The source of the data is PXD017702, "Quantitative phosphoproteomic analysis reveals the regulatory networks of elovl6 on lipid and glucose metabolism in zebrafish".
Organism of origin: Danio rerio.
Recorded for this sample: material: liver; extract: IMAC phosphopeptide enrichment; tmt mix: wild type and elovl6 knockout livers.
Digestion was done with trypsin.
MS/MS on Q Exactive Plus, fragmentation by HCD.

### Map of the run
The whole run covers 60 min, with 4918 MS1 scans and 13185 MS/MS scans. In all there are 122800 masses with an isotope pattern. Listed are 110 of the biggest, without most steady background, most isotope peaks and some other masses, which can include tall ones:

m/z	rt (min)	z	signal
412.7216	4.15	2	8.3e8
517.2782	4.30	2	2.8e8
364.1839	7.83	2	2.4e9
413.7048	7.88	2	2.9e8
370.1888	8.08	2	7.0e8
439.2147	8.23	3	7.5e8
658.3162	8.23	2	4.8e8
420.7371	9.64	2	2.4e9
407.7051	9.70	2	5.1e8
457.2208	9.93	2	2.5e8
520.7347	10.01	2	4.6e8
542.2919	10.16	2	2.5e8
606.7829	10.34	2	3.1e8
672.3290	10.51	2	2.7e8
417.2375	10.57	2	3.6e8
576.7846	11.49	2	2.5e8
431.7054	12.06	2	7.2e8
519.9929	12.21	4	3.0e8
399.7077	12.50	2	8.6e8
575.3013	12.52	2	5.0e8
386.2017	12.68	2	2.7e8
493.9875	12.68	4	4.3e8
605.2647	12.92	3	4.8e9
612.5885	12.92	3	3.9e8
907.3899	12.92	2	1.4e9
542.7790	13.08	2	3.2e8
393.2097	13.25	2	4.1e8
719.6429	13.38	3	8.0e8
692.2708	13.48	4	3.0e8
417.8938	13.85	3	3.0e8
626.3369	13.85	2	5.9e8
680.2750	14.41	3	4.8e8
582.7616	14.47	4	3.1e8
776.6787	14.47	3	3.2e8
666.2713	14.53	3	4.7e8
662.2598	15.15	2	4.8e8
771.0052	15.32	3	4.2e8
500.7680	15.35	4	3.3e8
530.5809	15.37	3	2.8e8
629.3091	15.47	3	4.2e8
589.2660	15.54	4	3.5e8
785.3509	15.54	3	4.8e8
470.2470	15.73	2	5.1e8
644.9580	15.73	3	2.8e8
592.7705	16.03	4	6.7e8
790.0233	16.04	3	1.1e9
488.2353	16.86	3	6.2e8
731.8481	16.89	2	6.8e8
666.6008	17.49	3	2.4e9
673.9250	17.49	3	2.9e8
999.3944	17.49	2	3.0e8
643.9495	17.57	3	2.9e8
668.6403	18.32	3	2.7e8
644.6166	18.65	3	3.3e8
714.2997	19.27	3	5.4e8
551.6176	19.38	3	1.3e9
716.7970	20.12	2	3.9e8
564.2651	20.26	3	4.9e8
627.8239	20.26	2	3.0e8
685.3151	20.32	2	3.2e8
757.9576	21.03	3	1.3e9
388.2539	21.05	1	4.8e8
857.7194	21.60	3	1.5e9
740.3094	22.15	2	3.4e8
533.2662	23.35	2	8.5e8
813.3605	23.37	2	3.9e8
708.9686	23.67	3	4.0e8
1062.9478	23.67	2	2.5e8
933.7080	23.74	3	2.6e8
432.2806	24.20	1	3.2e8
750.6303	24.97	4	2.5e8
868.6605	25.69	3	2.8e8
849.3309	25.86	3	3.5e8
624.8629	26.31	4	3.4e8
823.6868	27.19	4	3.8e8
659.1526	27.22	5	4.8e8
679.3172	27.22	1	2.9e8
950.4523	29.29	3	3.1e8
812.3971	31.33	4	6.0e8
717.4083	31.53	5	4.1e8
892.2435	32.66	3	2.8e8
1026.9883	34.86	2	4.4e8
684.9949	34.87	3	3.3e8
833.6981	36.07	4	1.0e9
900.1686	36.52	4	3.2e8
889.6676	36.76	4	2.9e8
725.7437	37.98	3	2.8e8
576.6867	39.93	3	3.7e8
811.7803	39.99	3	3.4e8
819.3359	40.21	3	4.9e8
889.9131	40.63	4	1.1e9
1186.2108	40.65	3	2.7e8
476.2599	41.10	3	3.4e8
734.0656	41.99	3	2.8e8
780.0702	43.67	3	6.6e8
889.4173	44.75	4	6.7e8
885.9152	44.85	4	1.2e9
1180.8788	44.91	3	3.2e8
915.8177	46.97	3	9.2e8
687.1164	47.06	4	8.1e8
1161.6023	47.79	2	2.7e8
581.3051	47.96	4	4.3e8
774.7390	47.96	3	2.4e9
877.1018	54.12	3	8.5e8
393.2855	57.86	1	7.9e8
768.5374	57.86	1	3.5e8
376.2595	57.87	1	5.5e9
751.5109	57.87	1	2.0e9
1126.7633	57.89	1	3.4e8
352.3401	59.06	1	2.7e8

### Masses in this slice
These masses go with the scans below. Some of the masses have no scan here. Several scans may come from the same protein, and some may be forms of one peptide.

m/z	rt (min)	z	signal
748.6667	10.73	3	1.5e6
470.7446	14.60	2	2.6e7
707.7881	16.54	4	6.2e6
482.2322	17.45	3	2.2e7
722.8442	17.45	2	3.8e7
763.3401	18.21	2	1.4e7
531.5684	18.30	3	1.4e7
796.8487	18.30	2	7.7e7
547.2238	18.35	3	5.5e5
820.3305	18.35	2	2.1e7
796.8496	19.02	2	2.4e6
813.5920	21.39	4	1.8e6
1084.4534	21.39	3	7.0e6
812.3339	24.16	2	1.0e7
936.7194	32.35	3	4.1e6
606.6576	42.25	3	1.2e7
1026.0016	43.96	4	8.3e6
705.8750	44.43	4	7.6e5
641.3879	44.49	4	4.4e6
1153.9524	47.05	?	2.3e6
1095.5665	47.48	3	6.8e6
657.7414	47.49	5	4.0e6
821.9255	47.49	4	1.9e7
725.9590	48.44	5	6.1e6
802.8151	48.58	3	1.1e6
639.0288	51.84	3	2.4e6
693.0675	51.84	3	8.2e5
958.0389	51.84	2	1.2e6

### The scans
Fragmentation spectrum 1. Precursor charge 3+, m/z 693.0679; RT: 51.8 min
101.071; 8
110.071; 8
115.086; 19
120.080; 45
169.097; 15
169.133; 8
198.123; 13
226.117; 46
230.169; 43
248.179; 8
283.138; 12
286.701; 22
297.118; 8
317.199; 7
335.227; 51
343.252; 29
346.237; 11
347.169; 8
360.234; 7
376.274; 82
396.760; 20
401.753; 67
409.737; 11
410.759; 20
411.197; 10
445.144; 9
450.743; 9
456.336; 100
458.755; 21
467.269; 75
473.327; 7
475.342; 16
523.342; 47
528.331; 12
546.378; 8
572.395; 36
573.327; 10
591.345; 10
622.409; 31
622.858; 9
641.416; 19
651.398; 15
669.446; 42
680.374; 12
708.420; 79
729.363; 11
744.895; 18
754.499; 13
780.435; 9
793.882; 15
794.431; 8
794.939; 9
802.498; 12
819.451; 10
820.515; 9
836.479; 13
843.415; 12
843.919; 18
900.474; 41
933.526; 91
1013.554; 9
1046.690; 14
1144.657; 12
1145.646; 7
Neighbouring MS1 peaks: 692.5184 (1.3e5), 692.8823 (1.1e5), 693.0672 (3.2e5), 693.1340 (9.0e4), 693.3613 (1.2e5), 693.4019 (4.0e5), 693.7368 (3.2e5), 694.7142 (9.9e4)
What it could be:
- [+229.1629]-LLPS[+79.9663]PTLLPQGQFK[+229.1629] [high]
Source protein: non-specific serine/threonine protein kinase (hipk3a, A0A8M9PMR8)
Annotated peaks:
y1	376.27
y2	523.34
y3	651.40
y4	708.42
y5	836.48
y6	933.53
y6++	467.27
b1	343.25
b2	456.34
b8	1144.66
y5-NH3	819.45
y6-NH3++	458.76
b4-H3PO4	622.41
b6-H3PO4	820.52
b6-H2O	900.47
b7-H2O	1013.55
int PQ-CO	198.12
int PQ	226.12
int PQG	283.14
int PQGQ	411.20
immonium Q	101.07
immonium F	120.08
tag ion	230.17

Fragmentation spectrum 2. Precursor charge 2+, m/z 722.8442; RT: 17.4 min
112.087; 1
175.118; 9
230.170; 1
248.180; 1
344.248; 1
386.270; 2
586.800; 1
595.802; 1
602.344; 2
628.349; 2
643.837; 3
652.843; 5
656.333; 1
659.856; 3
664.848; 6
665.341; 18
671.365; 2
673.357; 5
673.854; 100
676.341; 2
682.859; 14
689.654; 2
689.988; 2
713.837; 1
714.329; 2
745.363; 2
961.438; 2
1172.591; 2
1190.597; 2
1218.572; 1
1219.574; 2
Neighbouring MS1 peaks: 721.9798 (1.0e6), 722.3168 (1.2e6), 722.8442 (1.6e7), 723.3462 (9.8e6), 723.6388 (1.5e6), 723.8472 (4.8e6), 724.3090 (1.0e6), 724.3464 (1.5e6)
What it could be:
- [+229.1629]-RSES[+79.9663]LC[+57.0215]VER [high]
Source protein: Rho guanine nucleotide exchange factor 1 isoform X1 (arhgef1, A0A8M9P7X5)
Annotated peaks:
y1	175.12
y5	676.34
b1	386.27
b3	602.34
y6-H3PO4	745.36
y8-H3PO4	961.44
b4-H3PO4	671.37
b8-H3PO4	1172.59
b8-H3PO4++	586.80
precursor-H3PO4++	673.85
precursor-H2O++	713.84
precursor-NH3++	714.33
immonium R-NH3	112.09
tag ion	230.17

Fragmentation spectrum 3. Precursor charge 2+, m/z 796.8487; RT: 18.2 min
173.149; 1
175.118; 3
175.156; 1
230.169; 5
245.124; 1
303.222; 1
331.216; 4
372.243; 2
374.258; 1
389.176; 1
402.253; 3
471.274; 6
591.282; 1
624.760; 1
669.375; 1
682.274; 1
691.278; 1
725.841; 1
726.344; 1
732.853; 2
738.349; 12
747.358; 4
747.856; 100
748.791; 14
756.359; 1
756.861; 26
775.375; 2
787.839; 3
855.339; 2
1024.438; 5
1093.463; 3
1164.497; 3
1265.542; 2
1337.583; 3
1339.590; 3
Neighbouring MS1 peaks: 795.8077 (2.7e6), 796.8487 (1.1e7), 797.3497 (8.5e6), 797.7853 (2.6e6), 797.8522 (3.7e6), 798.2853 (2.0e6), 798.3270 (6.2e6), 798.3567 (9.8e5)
What it could be:
- [+229.1629]-TAS[+79.9663]GGGDFGGAGSSR [fairly high]
Source protein: non-specific serine/threonine protein kinase (cdc42bpb, A0A8M9P2Q2)
Annotated peaks:
y1	175.12
y7	591.28
y8	738.35
y12	1024.44
b1	331.22
b2	402.25
b7	855.34
y2-NH3	245.12
y4-NH3	389.18
y13-H3PO4	1093.46
y14-H3PO4	1164.50
b3-H3PO4	471.27
a1	303.22
a2	374.26
precursor-H3PO4++	747.86
precursor-H2O++	787.84
tag ion	230.17

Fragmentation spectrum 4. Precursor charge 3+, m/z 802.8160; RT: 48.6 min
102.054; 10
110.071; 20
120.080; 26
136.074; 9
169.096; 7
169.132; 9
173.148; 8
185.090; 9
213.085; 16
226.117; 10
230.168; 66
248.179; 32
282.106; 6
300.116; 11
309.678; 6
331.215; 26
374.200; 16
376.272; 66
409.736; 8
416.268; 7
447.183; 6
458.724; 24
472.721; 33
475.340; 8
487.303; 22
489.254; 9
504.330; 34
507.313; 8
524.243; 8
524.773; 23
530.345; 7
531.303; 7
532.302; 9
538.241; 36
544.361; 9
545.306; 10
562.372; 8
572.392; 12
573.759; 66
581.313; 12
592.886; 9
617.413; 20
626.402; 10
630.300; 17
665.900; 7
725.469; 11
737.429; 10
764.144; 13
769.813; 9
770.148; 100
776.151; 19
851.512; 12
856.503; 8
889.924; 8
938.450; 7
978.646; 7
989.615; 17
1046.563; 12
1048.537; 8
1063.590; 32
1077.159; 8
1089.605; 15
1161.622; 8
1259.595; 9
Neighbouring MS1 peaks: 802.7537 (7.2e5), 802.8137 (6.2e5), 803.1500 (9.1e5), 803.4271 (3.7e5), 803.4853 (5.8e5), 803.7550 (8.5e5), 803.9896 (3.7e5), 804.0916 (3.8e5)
What it could be:
- [+229.1629]-TPS[+79.9663]TVGPIPIRPPIVPVK[+229.1629] [low]
- [+229.1629]-TPST[+79.9663]VGPIPIRPPIVPVK[+229.1629] [very low]
Source protein: MTSS I-BAR domain containing 2a isoform X1 (mtss1la, A0A8M3AJH9), if the peptide is right
Annotated peaks (top candidate):
y1	376.27
y2	475.34
y3	572.39
y7	978.65
b1	331.22
y17-H3PO4++	989.62
b11-H3PO4++	665.90
precursor-H3PO4+++	770.15
tag ion	230.17

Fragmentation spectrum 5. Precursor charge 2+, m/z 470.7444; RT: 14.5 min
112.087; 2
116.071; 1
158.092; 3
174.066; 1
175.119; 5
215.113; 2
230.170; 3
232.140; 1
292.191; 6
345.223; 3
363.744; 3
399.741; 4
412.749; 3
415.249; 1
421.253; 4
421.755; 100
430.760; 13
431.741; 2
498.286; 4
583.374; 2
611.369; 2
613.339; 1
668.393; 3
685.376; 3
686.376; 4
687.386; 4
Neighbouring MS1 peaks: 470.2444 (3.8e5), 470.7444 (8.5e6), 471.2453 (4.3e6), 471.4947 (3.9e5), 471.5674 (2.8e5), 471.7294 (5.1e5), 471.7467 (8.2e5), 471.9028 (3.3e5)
What it could be:
- [+229.1629]-GAGT[+79.9663]LGR [high]
Source protein: non-specific serine/threonine protein kinase (cdc42bpb, A0A8M9P2Q2)
Annotated peaks:
y1	175.12
y2	232.14
y3	345.22
b3	415.25
y1-NH3	158.09
y2-NH3	215.11
b4-H3PO4	498.29
b5-H3PO4	611.37
b6-H3PO4	668.39
precursor-H3PO4++	421.76
immonium R-NH3	112.09
tag ion	230.17

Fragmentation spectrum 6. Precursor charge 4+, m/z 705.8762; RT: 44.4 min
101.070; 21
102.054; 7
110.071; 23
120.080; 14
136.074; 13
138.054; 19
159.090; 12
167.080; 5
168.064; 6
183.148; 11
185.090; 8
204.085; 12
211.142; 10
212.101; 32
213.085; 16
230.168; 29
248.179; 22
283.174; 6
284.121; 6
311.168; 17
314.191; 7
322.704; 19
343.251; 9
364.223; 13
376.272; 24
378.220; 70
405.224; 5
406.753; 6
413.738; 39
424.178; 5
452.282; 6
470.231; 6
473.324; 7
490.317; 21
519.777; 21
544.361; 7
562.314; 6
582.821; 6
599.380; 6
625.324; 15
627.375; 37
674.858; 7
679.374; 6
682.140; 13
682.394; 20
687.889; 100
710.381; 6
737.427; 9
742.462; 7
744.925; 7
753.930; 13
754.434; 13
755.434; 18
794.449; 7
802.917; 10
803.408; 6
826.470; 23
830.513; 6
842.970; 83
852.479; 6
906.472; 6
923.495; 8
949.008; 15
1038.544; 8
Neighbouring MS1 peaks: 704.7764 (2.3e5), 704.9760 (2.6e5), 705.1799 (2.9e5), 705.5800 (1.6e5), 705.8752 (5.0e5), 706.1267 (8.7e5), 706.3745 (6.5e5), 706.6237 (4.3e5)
What it could be:
- [+229.1629]-IFHQAPDPNVPLLQPLSRPES[+79.9663]R [medium]
- [+229.1629]-IFHQAPDPNVPLLQPLS[+79.9663]RPESR [very low]
Source protein: Rho GTPase-activating protein 42 (arhgap42b, A0A8M9P1G9)
Annotated peaks (top candidate):
b1	343.25
b2	490.32
b3	627.38
b3++	314.19
b4	755.43
b4++	378.22
b5	826.47
b5++	413.74
b7	1038.54
b7++	519.78
b9++	625.32
b10++	674.86
y4-H3PO4	470.23
y8-H3PO4	923.50
y10-H3PO4++	582.82
y12-H3PO4++	687.89
y14-H3PO4++	794.45
y15-H3PO4++	842.97
y17-H3PO4++	949.01
b4-H2O	737.43
b5-NH3++	405.22
a3	599.38
int PL-CO	183.15
int PD-CO	185.09
int PL	211.14
int PN	212.10
int PD	213.09
int APD	284.12
int PNV	311.17
int PDPN	424.18
int PLLQ	452.28
immonium Q	101.07
immonium E	102.05
immonium H	110.07
immonium F	120.08
tag ion	230.17

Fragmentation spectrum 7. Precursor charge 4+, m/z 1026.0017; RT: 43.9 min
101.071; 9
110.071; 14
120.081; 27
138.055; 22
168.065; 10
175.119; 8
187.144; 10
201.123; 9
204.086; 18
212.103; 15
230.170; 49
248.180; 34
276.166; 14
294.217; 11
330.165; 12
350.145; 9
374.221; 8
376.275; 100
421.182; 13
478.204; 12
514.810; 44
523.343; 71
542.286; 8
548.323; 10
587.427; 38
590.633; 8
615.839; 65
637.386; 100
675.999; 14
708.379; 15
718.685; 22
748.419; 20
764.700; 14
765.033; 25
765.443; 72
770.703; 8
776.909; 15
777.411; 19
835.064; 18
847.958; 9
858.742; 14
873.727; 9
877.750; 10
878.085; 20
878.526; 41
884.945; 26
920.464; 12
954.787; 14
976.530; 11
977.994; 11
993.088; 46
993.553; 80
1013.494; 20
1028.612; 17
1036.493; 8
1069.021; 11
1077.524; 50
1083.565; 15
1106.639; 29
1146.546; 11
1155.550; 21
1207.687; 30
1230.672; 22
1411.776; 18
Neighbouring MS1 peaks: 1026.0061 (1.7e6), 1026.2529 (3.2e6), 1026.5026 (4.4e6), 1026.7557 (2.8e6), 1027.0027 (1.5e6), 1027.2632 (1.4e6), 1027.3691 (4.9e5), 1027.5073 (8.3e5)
What it could be: unidentified

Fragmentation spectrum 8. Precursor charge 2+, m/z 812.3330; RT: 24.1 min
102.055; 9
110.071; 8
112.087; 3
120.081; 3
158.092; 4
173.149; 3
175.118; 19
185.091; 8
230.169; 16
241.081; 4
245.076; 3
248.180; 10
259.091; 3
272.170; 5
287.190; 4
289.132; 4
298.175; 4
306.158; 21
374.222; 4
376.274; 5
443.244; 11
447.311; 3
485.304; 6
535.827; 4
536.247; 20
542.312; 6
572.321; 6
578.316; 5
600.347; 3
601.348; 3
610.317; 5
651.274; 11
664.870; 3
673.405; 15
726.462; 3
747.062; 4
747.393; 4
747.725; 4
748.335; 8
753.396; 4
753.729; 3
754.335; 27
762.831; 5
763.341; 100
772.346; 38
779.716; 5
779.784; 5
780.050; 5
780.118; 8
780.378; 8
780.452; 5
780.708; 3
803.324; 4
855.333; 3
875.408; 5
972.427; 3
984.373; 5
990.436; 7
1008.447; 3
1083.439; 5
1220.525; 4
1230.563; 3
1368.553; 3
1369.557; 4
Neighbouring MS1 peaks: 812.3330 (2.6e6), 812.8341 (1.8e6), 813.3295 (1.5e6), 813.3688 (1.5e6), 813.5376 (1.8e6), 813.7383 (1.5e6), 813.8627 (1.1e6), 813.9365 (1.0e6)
What it could be:
- [+229.1629]-GSS[+79.9663]VSMDDTEMR [high]
Source protein: Vesicle-associated membrane protein-associated protein A (vapa, A0AC36K3U2)
Annotated peaks:
y1	175.12
y2	306.16
y4	536.25
y5	651.27
y8	984.37
y9	1083.44
b1	287.19
b2	374.22
y1-NH3	158.09
y2-NH3	289.13
b3-H3PO4	443.24
b4-H3PO4	542.31
b7-H3PO4	875.41
b8-H3PO4	990.44
b10-H3PO4	1220.53
precursor-H3PO4++	763.34
precursor-H2O++	803.32
immonium E	102.06
immonium R-NH3	112.09
tag ion	230.17

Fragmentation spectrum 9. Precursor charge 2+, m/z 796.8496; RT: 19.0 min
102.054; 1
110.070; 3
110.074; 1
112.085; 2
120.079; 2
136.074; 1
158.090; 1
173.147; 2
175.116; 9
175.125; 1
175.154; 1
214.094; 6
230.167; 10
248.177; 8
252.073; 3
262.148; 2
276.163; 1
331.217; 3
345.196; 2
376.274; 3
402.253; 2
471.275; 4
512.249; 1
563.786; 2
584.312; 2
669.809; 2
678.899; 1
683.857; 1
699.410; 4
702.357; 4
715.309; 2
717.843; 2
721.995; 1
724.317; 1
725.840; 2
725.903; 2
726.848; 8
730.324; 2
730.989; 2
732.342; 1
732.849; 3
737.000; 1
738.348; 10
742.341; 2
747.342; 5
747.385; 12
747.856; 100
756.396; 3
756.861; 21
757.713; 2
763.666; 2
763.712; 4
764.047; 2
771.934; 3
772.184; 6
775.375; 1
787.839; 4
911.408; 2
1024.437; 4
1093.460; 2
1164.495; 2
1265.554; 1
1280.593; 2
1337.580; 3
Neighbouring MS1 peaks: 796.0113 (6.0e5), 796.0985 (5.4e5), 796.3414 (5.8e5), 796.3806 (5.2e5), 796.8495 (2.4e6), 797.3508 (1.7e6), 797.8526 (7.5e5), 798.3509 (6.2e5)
Same precursor as scan 3. The peaks in common include scan 3's b1, b2, y1, y8 and y12.
What it could be:
- [+229.1629]-TAS[+79.9663]GGGDFGGAGSSR [fairly high]
Source protein: non-specific serine/threonine protein kinase (cdc42bpb, A0A8M9P2Q2)
Annotated peaks:
y1	175.12
y2	262.15
y8	738.35
y12	1024.44
b1	331.22
b2	402.25
y1-NH3	158.09
y13-H3PO4	1093.46
y14-H3PO4	1164.50
b3-H3PO4	471.28
precursor-H3PO4++	747.86
precursor-H2O++	787.84
immonium R-NH3	112.09
immonium F	120.08
tag ion	230.17

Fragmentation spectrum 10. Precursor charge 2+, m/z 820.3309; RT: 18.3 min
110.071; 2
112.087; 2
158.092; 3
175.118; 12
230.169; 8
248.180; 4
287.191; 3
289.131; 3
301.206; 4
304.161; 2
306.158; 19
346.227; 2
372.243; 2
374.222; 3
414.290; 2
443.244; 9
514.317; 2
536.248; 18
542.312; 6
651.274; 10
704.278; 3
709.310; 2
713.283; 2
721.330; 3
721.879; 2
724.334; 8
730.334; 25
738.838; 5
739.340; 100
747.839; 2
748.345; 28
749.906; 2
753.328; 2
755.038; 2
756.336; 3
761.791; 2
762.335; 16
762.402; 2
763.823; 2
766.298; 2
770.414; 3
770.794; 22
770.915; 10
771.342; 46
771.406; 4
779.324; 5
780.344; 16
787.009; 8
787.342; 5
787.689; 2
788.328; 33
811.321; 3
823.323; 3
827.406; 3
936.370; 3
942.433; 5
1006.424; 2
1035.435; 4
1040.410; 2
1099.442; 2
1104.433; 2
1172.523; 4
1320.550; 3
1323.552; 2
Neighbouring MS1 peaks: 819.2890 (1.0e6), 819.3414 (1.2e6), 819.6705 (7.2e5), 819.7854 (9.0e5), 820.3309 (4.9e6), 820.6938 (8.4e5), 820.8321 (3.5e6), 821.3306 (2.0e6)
Compared with scan 8, the neutral mass is about 16.00 Da heavier. Recurring here: that scan's b1, b2, y1, y2, y4 and y5. Shifted by that mass: that scan's y9 to 1099.44.
What it could be:
- [+229.1629]-GSS[+79.9663]VSM[+15.9949]DDTEMR [high]
Source protein: Vesicle-associated membrane protein-associated protein A (vapa, A0AC36K3U2)
Annotated peaks:
y1	175.12
y2	306.16
y4	536.25
y5	651.27
y6	766.30
y9	1099.44
b1	287.19
b2	374.22
y1-NH3	158.09
y2-NH3	289.13
y8-CH4SO	936.37
y9-CH4SO	1035.44
b3-H3PO4	443.24
b4-H3PO4	542.31
b5-H2O	709.31
b8-H3PO4	1006.42
b8-CH4SO	1040.41
a2	346.23
precursor-H3PO4++	771.34
precursor-CH4SO++	788.33
precursor-H2O++	811.32
immonium R-NH3	112.09
tag ion	230.17

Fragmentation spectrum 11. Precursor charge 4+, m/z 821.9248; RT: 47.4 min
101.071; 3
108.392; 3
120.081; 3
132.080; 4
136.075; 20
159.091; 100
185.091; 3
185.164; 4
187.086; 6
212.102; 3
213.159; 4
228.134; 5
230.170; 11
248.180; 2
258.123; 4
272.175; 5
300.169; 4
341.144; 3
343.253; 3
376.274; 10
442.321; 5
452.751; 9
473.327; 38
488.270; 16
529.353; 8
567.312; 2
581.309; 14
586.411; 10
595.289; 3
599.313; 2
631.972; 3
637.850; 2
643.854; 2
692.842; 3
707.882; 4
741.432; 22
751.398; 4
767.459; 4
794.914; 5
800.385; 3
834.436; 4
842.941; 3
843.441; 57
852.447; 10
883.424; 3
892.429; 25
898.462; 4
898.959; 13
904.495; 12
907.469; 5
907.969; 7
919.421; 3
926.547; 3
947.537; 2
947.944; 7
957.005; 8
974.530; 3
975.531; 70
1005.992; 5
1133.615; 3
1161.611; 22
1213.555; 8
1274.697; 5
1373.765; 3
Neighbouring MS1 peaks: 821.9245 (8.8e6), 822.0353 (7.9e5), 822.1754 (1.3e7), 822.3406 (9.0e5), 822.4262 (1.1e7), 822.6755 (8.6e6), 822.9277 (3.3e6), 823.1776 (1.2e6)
What it could be:
- [+229.1629]-LVSPDYAWIVQPSSGAAYERPGAS[+79.9663]PK[+229.1629] [high]
Source protein: Nuclear pore complex protein Nup160 (nup160, A0AB32TC69)
Annotated peaks:
y1	376.27
y2	473.33
y10++	692.84
y13++	800.39
y15++	892.43
y15+++	595.29
y17++	1005.99
b1	343.25
b2	442.32
b3	529.35
b5	741.43
b6	904.50
b7	975.53
b8	1161.61
b9	1274.70
b10	1373.77
y6-H3PO4	767.46
y10-H3PO4++	643.85
y12-H3PO4++	707.88
y13-H3PO4++	751.40
y14-H3PO4++	794.91
y15-H3PO4++	843.44
y15-H2O++	883.42
y16-H3PO4++	907.47
y16-NH3++	947.94
y17-H3PO4++	957.01
a7	947.54
a8	1133.62
int SP	185.09
int IV-CO	185.16
int IV	213.16
int VQ	228.13
int AW	258.12
int WI-CO	272.18
int WI	300.17
immonium Q	101.07
immonium Y	136.08
immonium W	159.09
tag ion	230.17
y16-H3PO4++ 13C	907.97

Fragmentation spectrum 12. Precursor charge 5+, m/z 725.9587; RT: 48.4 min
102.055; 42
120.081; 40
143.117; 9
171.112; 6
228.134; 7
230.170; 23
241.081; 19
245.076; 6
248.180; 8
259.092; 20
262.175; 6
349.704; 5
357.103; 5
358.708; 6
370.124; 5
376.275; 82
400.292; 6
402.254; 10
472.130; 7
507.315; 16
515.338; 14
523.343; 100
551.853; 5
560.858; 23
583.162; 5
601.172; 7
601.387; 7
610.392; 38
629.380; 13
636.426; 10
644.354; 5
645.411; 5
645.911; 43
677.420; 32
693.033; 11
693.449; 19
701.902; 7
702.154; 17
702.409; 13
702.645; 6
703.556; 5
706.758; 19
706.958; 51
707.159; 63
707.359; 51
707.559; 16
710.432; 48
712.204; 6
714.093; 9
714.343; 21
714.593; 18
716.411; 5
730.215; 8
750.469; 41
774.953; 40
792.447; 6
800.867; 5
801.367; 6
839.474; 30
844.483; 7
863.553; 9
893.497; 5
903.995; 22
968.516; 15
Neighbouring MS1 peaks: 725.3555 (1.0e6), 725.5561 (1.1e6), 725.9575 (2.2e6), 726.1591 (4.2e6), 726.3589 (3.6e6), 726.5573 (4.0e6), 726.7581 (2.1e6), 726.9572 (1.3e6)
What it could be:
- [+229.1629]-K[+229.1629]LVYGTVAEEEEEGS[+79.9663]DDDEELGGLFK[+229.1629] [high]
Source protein: BMS1 ribosome biogenesis factor (bms1, E7F349)
Annotated peaks:
y1	376.28
y2	523.34
y2++	262.18
y3	636.43
y4	693.45
y5	750.47
y6	863.55
b3++	400.29
b6++	560.86
b7++	610.39
b8++	645.91
b9++	710.43
b10++	774.95
b11++	839.47
b12++	904.00
b13++	968.52
b6-H2O++	551.85
b7-H2O++	601.39
int VA-CO	143.12
int VA	171.11
int LGG	228.13
int EE-H2O	241.08
int DE	245.08
int EE	259.09
immonium E	102.06
immonium F	120.08
tag ion	230.17

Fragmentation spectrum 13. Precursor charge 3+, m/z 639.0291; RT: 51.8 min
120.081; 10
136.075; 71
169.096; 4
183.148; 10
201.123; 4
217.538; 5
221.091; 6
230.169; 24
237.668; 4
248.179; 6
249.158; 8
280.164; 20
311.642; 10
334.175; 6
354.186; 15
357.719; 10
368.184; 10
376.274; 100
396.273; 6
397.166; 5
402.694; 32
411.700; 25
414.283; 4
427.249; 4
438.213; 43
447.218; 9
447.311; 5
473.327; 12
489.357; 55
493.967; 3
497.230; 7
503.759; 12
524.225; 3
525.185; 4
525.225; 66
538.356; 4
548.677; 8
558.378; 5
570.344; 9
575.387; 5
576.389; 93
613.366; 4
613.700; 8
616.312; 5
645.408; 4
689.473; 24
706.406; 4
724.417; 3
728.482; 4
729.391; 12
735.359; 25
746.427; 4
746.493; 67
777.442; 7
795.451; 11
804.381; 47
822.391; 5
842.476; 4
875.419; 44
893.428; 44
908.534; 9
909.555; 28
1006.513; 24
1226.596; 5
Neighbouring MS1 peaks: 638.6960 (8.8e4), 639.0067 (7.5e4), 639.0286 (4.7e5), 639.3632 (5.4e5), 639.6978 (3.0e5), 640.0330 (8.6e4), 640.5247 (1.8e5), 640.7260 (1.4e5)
What it could be:
- [+229.1629]-S[+79.9663]GAPISALYGLSLK[+229.1629] [high]
Source protein: Dynactin subunit 4 (dctn4, Q561T8)
Annotated peaks:
y1	376.27
y2	489.36
y3	576.39
y4	689.47
y5	746.49
y6	909.56
b1	397.17
b3	525.23
b5	735.36
b6	822.39
b7	893.43
b8	1006.51
b10	1226.60
y3-H2O	558.38
y5-H2O	728.48
b3-H3PO4	427.25
b6-H3PO4	724.42
b6-H2O	804.38
b7-H3PO4	795.45
b7-H2O	875.42
b8-H3PO4	908.53
a3	497.23
int AP	169.10
int IS	201.12
int YG	221.09
int LYG	334.18
immonium Y	136.08
tag ion	230.17

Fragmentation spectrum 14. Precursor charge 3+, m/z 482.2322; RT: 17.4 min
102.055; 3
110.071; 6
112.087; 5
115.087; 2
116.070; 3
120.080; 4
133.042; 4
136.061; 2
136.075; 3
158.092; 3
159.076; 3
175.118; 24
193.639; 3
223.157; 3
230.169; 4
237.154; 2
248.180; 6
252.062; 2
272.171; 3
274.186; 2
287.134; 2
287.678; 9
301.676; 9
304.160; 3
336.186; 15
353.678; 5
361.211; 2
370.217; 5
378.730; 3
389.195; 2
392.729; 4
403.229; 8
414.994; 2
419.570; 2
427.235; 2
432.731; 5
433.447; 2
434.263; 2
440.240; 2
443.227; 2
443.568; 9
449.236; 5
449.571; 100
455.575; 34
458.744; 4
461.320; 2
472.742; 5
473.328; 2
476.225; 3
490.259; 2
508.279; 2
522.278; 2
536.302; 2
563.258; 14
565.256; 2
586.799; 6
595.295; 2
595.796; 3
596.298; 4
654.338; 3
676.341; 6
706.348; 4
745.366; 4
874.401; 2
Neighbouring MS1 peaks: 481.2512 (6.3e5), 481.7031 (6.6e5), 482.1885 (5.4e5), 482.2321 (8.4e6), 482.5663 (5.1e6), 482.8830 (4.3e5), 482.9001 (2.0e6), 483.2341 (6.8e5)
What it could be:
- [+229.1629]-RSES[+79.9663]LC[+57.0215]VER [high]
Source protein: Rho guanine nucleotide exchange factor 1 isoform X1 (arhgef1, A0A8M9P7X5)
Annotated peaks:
y1	175.12
y2	304.16
y3	403.23
y4	563.26
y5	676.34
b1++	193.64
b2++	237.15
b3++	301.68
y1-NH3	158.09
y2-NH3	287.13
y6-H3PO4	745.37
y7-H3PO4	874.40
b4-H3PO4++	336.19
b5-H3PO4++	392.73
b6-H3PO4++	472.74
b7-H3PO4++	522.28
b8-H3PO4++	586.80
precursor-H3PO4+++	449.57
precursor-H2O+++	476.23
immonium E	102.06
immonium R-NH3	112.09
immonium C(cam)	133.04
tag ion	230.17

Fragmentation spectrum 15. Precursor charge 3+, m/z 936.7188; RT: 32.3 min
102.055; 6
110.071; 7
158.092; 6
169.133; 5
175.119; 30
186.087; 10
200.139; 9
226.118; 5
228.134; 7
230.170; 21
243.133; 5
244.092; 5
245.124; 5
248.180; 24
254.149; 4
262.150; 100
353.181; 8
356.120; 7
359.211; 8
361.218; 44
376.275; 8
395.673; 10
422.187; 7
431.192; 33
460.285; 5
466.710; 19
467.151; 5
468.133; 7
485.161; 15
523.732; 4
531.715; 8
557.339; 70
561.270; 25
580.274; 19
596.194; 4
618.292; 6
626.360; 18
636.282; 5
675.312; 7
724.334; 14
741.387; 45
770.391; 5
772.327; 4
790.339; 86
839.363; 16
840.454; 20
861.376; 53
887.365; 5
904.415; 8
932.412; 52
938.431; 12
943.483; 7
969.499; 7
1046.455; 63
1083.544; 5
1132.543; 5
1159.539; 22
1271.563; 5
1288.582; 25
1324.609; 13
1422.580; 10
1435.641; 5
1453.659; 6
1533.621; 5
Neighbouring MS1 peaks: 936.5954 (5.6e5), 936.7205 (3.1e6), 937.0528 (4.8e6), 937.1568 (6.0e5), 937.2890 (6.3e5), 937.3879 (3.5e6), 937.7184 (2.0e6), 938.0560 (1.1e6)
What it could be:
- [+229.1629]-ESDGGDAANLEGS[+79.9663]DNEVDS[+79.9663]PVVSR [high]
Source protein: Coiled-coil domain-containing protein 86 (ccdc86, A2BG55)
Annotated peaks:
y1	175.12
y2	262.15
y3	361.22
y4	460.29
y5	557.34
y6	724.33
y7	839.36
y8	938.43
b1	359.21
b3	561.27
b4	618.29
b5	675.31
b6	790.34
b7	861.38
b8	932.41
b9	1046.46
b10	1159.54
b11	1288.58
y1-NH3	158.09
y2-NH3	245.12
y6-H3PO4	626.36
y7-H3PO4	741.39
y8-H3PO4	840.45
y9-H3PO4	969.50
y10-H3PO4	1083.54
y13-H3PO4	1422.58
b6-H2O	772.33
b11-NH3	1271.56
a8	904.42
int AN	186.09
int NL-CO	200.14
int NL	228.13
int LE	243.13
int NE	244.09
int LEGS[+79.9663]	467.15
immonium E	102.06
tag ion	230.17

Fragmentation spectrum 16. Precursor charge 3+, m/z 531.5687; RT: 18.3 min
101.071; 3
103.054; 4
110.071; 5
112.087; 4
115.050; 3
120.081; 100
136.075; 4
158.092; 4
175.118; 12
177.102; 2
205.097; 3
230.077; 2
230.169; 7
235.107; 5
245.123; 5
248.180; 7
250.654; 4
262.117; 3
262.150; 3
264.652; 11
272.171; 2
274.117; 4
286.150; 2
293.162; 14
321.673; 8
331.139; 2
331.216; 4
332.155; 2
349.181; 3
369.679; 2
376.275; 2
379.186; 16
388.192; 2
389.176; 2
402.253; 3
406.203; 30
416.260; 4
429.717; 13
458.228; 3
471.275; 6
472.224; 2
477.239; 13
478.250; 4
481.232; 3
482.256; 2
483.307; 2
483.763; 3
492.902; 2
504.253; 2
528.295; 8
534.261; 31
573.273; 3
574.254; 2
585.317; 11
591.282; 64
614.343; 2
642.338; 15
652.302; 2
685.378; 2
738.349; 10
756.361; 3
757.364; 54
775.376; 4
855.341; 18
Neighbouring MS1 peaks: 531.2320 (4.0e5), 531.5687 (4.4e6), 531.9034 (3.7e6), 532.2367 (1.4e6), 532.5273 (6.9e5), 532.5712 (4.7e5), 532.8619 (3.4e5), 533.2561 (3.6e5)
The same neutral mass as scan 9, at another charge. Shared peaks include that scan's b1, b2, y1, y2 and y8.
What it could be:
- [+229.1629]-TAS[+79.9663]GGGDFGGAGSSR [high]
Source protein: non-specific serine/threonine protein kinase (cdc42bpb, A0A8M9P2Q2)
Annotated peaks:
y1	175.12
y2	262.15
y3	349.18
y4	406.20
y5	477.24
y6	534.26
y7	591.28
y8	738.35
y8++	369.68
b1	331.22
b2	402.25
b7	855.34
y1-NH3	158.09
y2-NH3	245.12
y3-NH3	332.16
y4-H2O	388.19
y4-NH3	389.18
y7-H2O	573.27
y7-NH3	574.25
b3-H3PO4	471.28
b4-H3PO4	528.30
b5-H3PO4	585.32
b6-H3PO4	642.34
b7-H3PO4	757.36
int GG	115.05
int FG-CO	177.10
int FG	205.10
int GGD	230.08
int FGG	262.12
immonium R-NH3	112.09
immonium F	120.08
tag ion	230.17

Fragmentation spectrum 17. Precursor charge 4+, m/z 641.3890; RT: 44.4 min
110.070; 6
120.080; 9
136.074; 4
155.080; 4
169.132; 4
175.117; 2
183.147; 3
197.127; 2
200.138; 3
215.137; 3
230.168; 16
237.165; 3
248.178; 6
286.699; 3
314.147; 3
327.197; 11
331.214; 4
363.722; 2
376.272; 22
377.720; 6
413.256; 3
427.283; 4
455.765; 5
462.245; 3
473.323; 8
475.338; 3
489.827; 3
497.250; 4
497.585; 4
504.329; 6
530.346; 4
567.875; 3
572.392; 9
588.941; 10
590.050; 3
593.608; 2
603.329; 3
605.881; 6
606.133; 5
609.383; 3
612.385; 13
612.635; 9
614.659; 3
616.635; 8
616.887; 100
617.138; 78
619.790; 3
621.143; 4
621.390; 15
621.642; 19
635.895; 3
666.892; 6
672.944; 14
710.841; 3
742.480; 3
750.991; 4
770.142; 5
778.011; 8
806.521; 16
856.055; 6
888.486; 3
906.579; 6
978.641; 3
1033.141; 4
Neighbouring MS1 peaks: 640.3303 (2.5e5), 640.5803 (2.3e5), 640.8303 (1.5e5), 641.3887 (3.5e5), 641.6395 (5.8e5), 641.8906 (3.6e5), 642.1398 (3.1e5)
What it could be:
- [+229.1629]-RTPS[+79.9663]TVGPIPIRPPIVPVK[+229.1629] [low]
- [+229.1629]-RT[+79.9663]PSTVGPIPIRPPIVPVK[+229.1629] [low]
Source protein: MTSS I-BAR domain containing 2a isoform X1 (mtss1la, A0A8M3AJH9)
Annotated peaks (top candidate):
y1	376.27
y2	475.34
y3	572.39
y3++	286.70
y7	978.64
y7++	489.83
y8++	567.88
y10++	672.94
y12++	778.01
y13++	806.52
y14++	856.06
y15++	906.58
b4-H3PO4++	327.20
b5-H3PO4++	377.72
b7-H3PO4++	455.77
precursor-H3PO4++++	616.89
int GP	155.08
int VP-CO	169.13
int VP	197.13
tag ion	230.17
precursor-H3PO4++++ 13C	617.14

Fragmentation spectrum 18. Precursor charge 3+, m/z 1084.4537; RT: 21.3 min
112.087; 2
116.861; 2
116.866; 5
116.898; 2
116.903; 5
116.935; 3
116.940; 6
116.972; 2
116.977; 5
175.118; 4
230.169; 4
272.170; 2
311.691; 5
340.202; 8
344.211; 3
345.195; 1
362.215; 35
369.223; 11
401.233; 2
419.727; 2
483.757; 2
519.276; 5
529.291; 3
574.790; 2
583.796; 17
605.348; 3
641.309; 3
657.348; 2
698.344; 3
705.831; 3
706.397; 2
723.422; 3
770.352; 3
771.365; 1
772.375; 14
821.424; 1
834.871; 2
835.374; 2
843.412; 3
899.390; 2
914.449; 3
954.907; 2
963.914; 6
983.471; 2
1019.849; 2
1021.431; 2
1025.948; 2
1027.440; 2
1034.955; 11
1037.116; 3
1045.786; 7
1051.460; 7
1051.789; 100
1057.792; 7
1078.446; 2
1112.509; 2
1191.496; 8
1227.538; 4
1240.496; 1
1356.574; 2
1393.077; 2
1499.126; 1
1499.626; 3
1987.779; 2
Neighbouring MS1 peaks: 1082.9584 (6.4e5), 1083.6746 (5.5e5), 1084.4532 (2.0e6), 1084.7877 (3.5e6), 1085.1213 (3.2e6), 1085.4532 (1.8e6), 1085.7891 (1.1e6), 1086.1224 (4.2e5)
What it could be:
- [+229.1629]-NGQQDAAS[+79.9663]EDEEEEEDEAQDTPRPPR [high]
Source protein: DNA replication licensing factor MCM3 (mcm3, Q5RIC5)
Annotated peaks:
y1	175.12
y2	272.17
y3	369.22
y5++	311.69
y6	723.42
y6++	362.22
y7++	419.73
y8++	483.76
y9++	519.28
y10++	583.80
y11++	641.31
y12++	705.83
y13++	770.35
y14++	834.87
y15++	899.39
y16++	963.91
y17++	1021.43
b1	344.21
b2	401.23
b3	529.29
b4	657.35
b5	772.38
b6	843.41
b7	914.45
y5-NH3	605.35
y6-NH3	706.40
y7-NH3	821.42
y10-H2O++	574.79
y16-H2O++	954.91
y21-H3PO4++	1191.50
b8-H3PO4	983.47
b9-H3PO4	1112.51
b10-H3PO4	1227.54
b11-H3PO4	1356.57
b16-H3PO4	1987.78
b23-H3PO4++	1393.08
precursor-H3PO4+++	1051.79
precursor-H2O+++	1078.45
immonium R-NH3	112.09
tag ion	230.17
y14++ 13C	835.37

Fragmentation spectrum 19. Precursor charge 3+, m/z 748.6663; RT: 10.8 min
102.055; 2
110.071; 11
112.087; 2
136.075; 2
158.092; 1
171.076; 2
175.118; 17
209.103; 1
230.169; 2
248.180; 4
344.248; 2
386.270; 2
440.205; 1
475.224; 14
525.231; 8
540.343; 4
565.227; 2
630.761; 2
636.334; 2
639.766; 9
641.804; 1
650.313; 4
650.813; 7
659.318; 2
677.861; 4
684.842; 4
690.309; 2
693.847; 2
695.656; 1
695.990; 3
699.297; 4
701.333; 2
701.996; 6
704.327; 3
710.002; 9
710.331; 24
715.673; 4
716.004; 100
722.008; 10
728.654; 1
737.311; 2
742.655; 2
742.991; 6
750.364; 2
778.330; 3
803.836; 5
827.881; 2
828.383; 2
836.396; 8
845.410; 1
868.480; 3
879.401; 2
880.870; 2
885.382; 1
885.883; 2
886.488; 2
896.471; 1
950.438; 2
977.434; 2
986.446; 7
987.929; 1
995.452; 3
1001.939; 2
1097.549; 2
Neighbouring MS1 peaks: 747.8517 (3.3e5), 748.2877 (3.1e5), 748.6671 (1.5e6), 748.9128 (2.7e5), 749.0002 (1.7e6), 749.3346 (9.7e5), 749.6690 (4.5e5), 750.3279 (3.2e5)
What it could be:
- [+229.1629]-RAT[+79.9663]VNDNDRDTSDGGADR [fairly high]
Source protein: DNA-directed RNA polymerase subunit (polr1a, A0A0R4I9V4)
Annotated peaks:
y1	175.12
y5	475.22
y8	778.33
y10++	525.23
y12++	639.77
y15++	803.84
b1	386.27
b13++	885.38
y1-NH3	158.09
y12-H2O++	630.76
y17-H3PO4++	880.87
b3-H3PO4	540.34
b6-H3PO4	868.48
b8-H3PO4	1097.55
b10-H3PO4++	684.84
b13-H3PO4++	836.40
b17-H3PO4++	986.45
precursor-H3PO4+++	716.00
precursor-H2O+++	742.66
precursor-NH3+++	742.99
immonium R-NH3	112.09
tag ion	230.17
b13++ 13C	885.88

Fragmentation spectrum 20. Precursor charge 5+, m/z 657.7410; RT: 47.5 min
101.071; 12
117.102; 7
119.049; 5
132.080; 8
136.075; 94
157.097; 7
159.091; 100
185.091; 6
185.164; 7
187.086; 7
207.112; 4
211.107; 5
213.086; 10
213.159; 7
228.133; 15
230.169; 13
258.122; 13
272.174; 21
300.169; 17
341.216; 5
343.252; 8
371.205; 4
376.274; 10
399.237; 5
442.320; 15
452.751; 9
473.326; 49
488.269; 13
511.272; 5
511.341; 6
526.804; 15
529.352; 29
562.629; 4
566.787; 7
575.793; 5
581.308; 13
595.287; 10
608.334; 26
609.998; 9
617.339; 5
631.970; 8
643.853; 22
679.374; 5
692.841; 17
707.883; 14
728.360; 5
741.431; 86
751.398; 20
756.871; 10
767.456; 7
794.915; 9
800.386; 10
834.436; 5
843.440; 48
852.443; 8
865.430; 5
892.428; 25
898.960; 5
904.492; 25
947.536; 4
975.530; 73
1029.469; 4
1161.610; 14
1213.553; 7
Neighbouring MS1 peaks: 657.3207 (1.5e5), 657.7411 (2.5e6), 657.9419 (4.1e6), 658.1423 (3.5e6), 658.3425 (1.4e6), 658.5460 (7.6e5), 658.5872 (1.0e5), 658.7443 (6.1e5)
The same neutral mass as scan 11, in a different charge state and at about the same time. Recurring here: that scan's b7, b8, y1, y2, y10++, y13++, y15++ and y15+++.
What it could be:
- [+229.1629]-LVSPDYAWIVQPSSGAAYERPGAS[+79.9663]PK[+229.1629] [high]
Source protein: Nuclear pore complex protein Nup160 (nup160, A0AB32TC69)
Annotated peaks:
y1	376.27
y2	473.33
y6	865.43
y7++	511.27
y8++	575.79
y10++	692.84
y11++	728.36
y12++	756.87
y13++	800.39
y15++	892.43
y15+++	595.29
b1	343.25
b2	442.32
b3	529.35
b5	741.43
b6	904.49
b7	975.53
b8	1161.61
y6-H3PO4	767.46
y8-H3PO4++	526.80
y8-H2O++	566.79
y9-H3PO4++	608.33
y10-H3PO4++	643.85
y11-H3PO4++	679.37
y12-H3PO4++	707.88
y13-H3PO4++	751.40
y14-H3PO4++	794.92
y15-H3PO4++	843.44
b3-H2O	511.34
a7	947.54
int SP-CO	157.10
int SP	185.09
int IV-CO	185.16
int PD	213.09
int IV	213.16
int VQ	228.13
int AW	258.12
int WI-CO	272.17
int WI	300.17
int IVQ	341.22
int AWI	371.21
int WIV	399.24
immonium Q	101.07
immonium Y	136.08
immonium W	159.09
tag ion	230.17

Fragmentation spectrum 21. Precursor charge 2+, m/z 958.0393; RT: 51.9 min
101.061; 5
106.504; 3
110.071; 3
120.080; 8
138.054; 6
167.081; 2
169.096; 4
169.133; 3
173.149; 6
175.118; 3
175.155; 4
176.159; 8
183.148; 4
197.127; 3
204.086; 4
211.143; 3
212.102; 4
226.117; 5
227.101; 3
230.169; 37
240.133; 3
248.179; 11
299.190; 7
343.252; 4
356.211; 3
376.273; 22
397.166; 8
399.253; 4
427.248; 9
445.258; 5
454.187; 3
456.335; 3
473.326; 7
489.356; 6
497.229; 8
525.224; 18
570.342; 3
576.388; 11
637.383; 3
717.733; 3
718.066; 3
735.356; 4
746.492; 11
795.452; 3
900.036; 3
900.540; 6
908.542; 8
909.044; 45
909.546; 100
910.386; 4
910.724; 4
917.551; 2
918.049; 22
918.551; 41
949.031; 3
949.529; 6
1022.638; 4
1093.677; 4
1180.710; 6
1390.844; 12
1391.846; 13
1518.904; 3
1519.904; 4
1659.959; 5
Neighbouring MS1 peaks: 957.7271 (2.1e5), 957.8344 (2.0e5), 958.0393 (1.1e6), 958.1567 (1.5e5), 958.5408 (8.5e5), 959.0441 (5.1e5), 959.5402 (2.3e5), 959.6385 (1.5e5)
Same neutral mass as scan 13, at another charge and at about the same time. Recurring here: that scan's b1, b3, b5, y1, y2, y3, y5 and y6.
What it could be:
- [+229.1629]-S[+79.9663]GAPISALYGLSLK[+229.1629] [high]
Source protein: Dynactin subunit 4 (dctn4, Q561T8)
Annotated peaks:
y1	376.27
y2	489.36
y3	576.39
y5	746.49
y6	909.55
y7	1022.64
y8	1093.68
y9	1180.71
y11	1390.84
y13	1518.90
b1	397.17
b2	454.19
b3	525.22
b5	735.36
b2-H3PO4	356.21
b3-H3PO4	427.25
b5-H3PO4	637.38
b7-H3PO4	795.45
b8-H3PO4	908.54
a3	497.23
precursor-H3PO4++	909.04
precursor-H2O++	949.03
int AP	169.10
int PI-CO	183.15
int PI	211.14
int GAP	226.12
tag ion	230.17
precursor-H2O++ 13C	949.53
y11 13C	1391.85
y13 13C	1519.90

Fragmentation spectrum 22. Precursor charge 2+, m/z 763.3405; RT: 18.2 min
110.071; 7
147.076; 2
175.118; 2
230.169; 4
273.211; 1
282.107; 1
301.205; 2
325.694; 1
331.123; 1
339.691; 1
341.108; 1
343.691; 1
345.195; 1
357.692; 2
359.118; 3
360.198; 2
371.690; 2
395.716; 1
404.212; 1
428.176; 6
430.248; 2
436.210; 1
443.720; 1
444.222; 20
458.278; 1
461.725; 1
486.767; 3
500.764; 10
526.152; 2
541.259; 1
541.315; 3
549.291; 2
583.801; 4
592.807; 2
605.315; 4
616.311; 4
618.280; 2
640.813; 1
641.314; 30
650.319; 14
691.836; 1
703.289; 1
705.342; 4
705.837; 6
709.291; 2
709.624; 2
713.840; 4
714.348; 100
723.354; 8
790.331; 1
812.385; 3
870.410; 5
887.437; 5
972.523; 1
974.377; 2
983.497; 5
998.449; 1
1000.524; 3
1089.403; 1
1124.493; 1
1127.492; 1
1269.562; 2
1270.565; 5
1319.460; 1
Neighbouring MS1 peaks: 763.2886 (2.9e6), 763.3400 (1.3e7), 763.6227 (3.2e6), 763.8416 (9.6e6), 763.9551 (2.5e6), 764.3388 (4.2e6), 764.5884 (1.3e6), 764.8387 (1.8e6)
What it could be:
- [+229.1629]-AEADRDIPS[+79.9663]DQ [high]
Source protein: C-terminal-binding protein 1 isoform X1 (ctbp1l, A0A8M2BKF1)
Annotated peaks:
y1	147.08
y4	526.15
b1	301.21
b2	430.25
b4	616.31
b6	887.44
b6++	444.22
b7	1000.52
b7++	500.76
b8++	549.29
y3-H3PO4	331.12
y4-H3PO4	428.18
y5-H3PO4	541.26
y7-H3PO4	812.39
y9-H3PO4	998.45
y10-H3PO4	1127.49
b6-NH3	870.41
b7-NH3	983.50
b9-H3PO4++	583.80
b10-H3PO4++	641.31
a1	273.21
a7	972.52
precursor-H3PO4++	714.35
tag ion	230.17

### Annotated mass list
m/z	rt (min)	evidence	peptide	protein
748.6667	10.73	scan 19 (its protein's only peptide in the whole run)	[+229.1629]-RAT[+79.9663]VNDNDRDTSDGGADR	polr1a (rests on one peptide)
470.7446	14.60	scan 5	[+229.1629]-GAGT[+79.9663]LGR	cdc42bpb
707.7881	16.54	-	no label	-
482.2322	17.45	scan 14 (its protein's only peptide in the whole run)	[+229.1629]-RSES[+79.9663]LC[+57.0215]VER	arhgef1 (rests on one peptide)
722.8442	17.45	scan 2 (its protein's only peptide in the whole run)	[+229.1629]-RSES[+79.9663]LC[+57.0215]VER	arhgef1 (rests on one peptide)
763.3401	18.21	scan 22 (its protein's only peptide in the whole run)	[+229.1629]-AEADRDIPS[+79.9663]DQ	ctbp1l (rests on one peptide)
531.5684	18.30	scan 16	[+229.1629]-TAS[+79.9663]GGGDFGGAGSSR	cdc42bpb
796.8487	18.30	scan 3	[+229.1629]-TAS[+79.9663]GGGDFGGAGSSR	cdc42bpb
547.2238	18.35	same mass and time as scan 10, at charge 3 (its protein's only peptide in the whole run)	[+229.1629]-GSS[+79.9663]VSM[+15.9949]DDTEMR	vapa (rests on one peptide)
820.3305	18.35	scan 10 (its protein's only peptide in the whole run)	[+229.1629]-GSS[+79.9663]VSM[+15.9949]DDTEMR	vapa (rests on one peptide)
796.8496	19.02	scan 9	[+229.1629]-TAS[+79.9663]GGGDFGGAGSSR	cdc42bpb
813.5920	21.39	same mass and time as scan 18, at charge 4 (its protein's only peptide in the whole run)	[+229.1629]-NGQQDAAS[+79.9663]EDEEEEEDEAQDTPRPPR	mcm3 (rests on one peptide)
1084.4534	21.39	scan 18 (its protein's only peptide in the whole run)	[+229.1629]-NGQQDAAS[+79.9663]EDEEEEEDEAQDTPRPPR	mcm3 (rests on one peptide)
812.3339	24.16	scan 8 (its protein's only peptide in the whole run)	[+229.1629]-GSS[+79.9663]VSMDDTEMR	vapa (rests on one peptide)
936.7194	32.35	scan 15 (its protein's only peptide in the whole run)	[+229.1629]-ESDGGDAANLEGS[+79.9663]DNEVDS[+79.9663]PVVSR	ccdc86 (rests on one peptide)
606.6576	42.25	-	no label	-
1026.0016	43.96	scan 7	no label	-
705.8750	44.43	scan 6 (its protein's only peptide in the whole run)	[+229.1629]-IFHQAPDPNVPLLQPLSRPES[+79.9663]R (site uncertain)	arhgap42b (rests on one peptide)
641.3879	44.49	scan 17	[+229.1629]-RTPS[+79.9663]TVGPIPIRPPIVPVK[+229.1629] (site uncertain)	mtss1la
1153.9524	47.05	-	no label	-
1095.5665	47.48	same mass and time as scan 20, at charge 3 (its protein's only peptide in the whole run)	[+229.1629]-LVSPDYAWIVQPSSGAAYERPGAS[+79.9663]PK[+229.1629]	nup160 (rests on one peptide)
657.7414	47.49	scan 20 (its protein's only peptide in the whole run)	[+229.1629]-LVSPDYAWIVQPSSGAAYERPGAS[+79.9663]PK[+229.1629]	nup160 (rests on one peptide)
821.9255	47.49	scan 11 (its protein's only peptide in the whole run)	[+229.1629]-LVSPDYAWIVQPSSGAAYERPGAS[+79.9663]PK[+229.1629]	nup160 (rests on one peptide)
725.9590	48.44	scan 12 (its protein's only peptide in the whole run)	[+229.1629]-K[+229.1629]LVYGTVAEEEEEGS[+79.9663]DDDEELGGLFK[+229.1629]	bms1 (rests on one peptide)
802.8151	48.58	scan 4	[+229.1629]-TPS[+79.9663]TVGPIPIRPPIVPVK[+229.1629] (only a guess)	mtss1la, if the peptide is right
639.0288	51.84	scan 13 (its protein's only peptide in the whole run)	[+229.1629]-S[+79.9663]GAPISALYGLSLK[+229.1629]	dctn4 (rests on one peptide)
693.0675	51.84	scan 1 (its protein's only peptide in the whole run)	[+229.1629]-LLPS[+79.9663]PTLLPQGQFK[+229.1629]	hipk3a (rests on one peptide)
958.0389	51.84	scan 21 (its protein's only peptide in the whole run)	[+229.1629]-S[+79.9663]GAPISALYGLSLK[+229.1629]	dctn4 (rests on one peptide)

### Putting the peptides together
- Scans 3, 5, 9 and 16: 2 peptides of non-specific serine/threonine protein kinase (cdc42bpb, A0A8M9P2Q2). These scans cover residues 473-479 and 1721-1735 of its 1789 residues.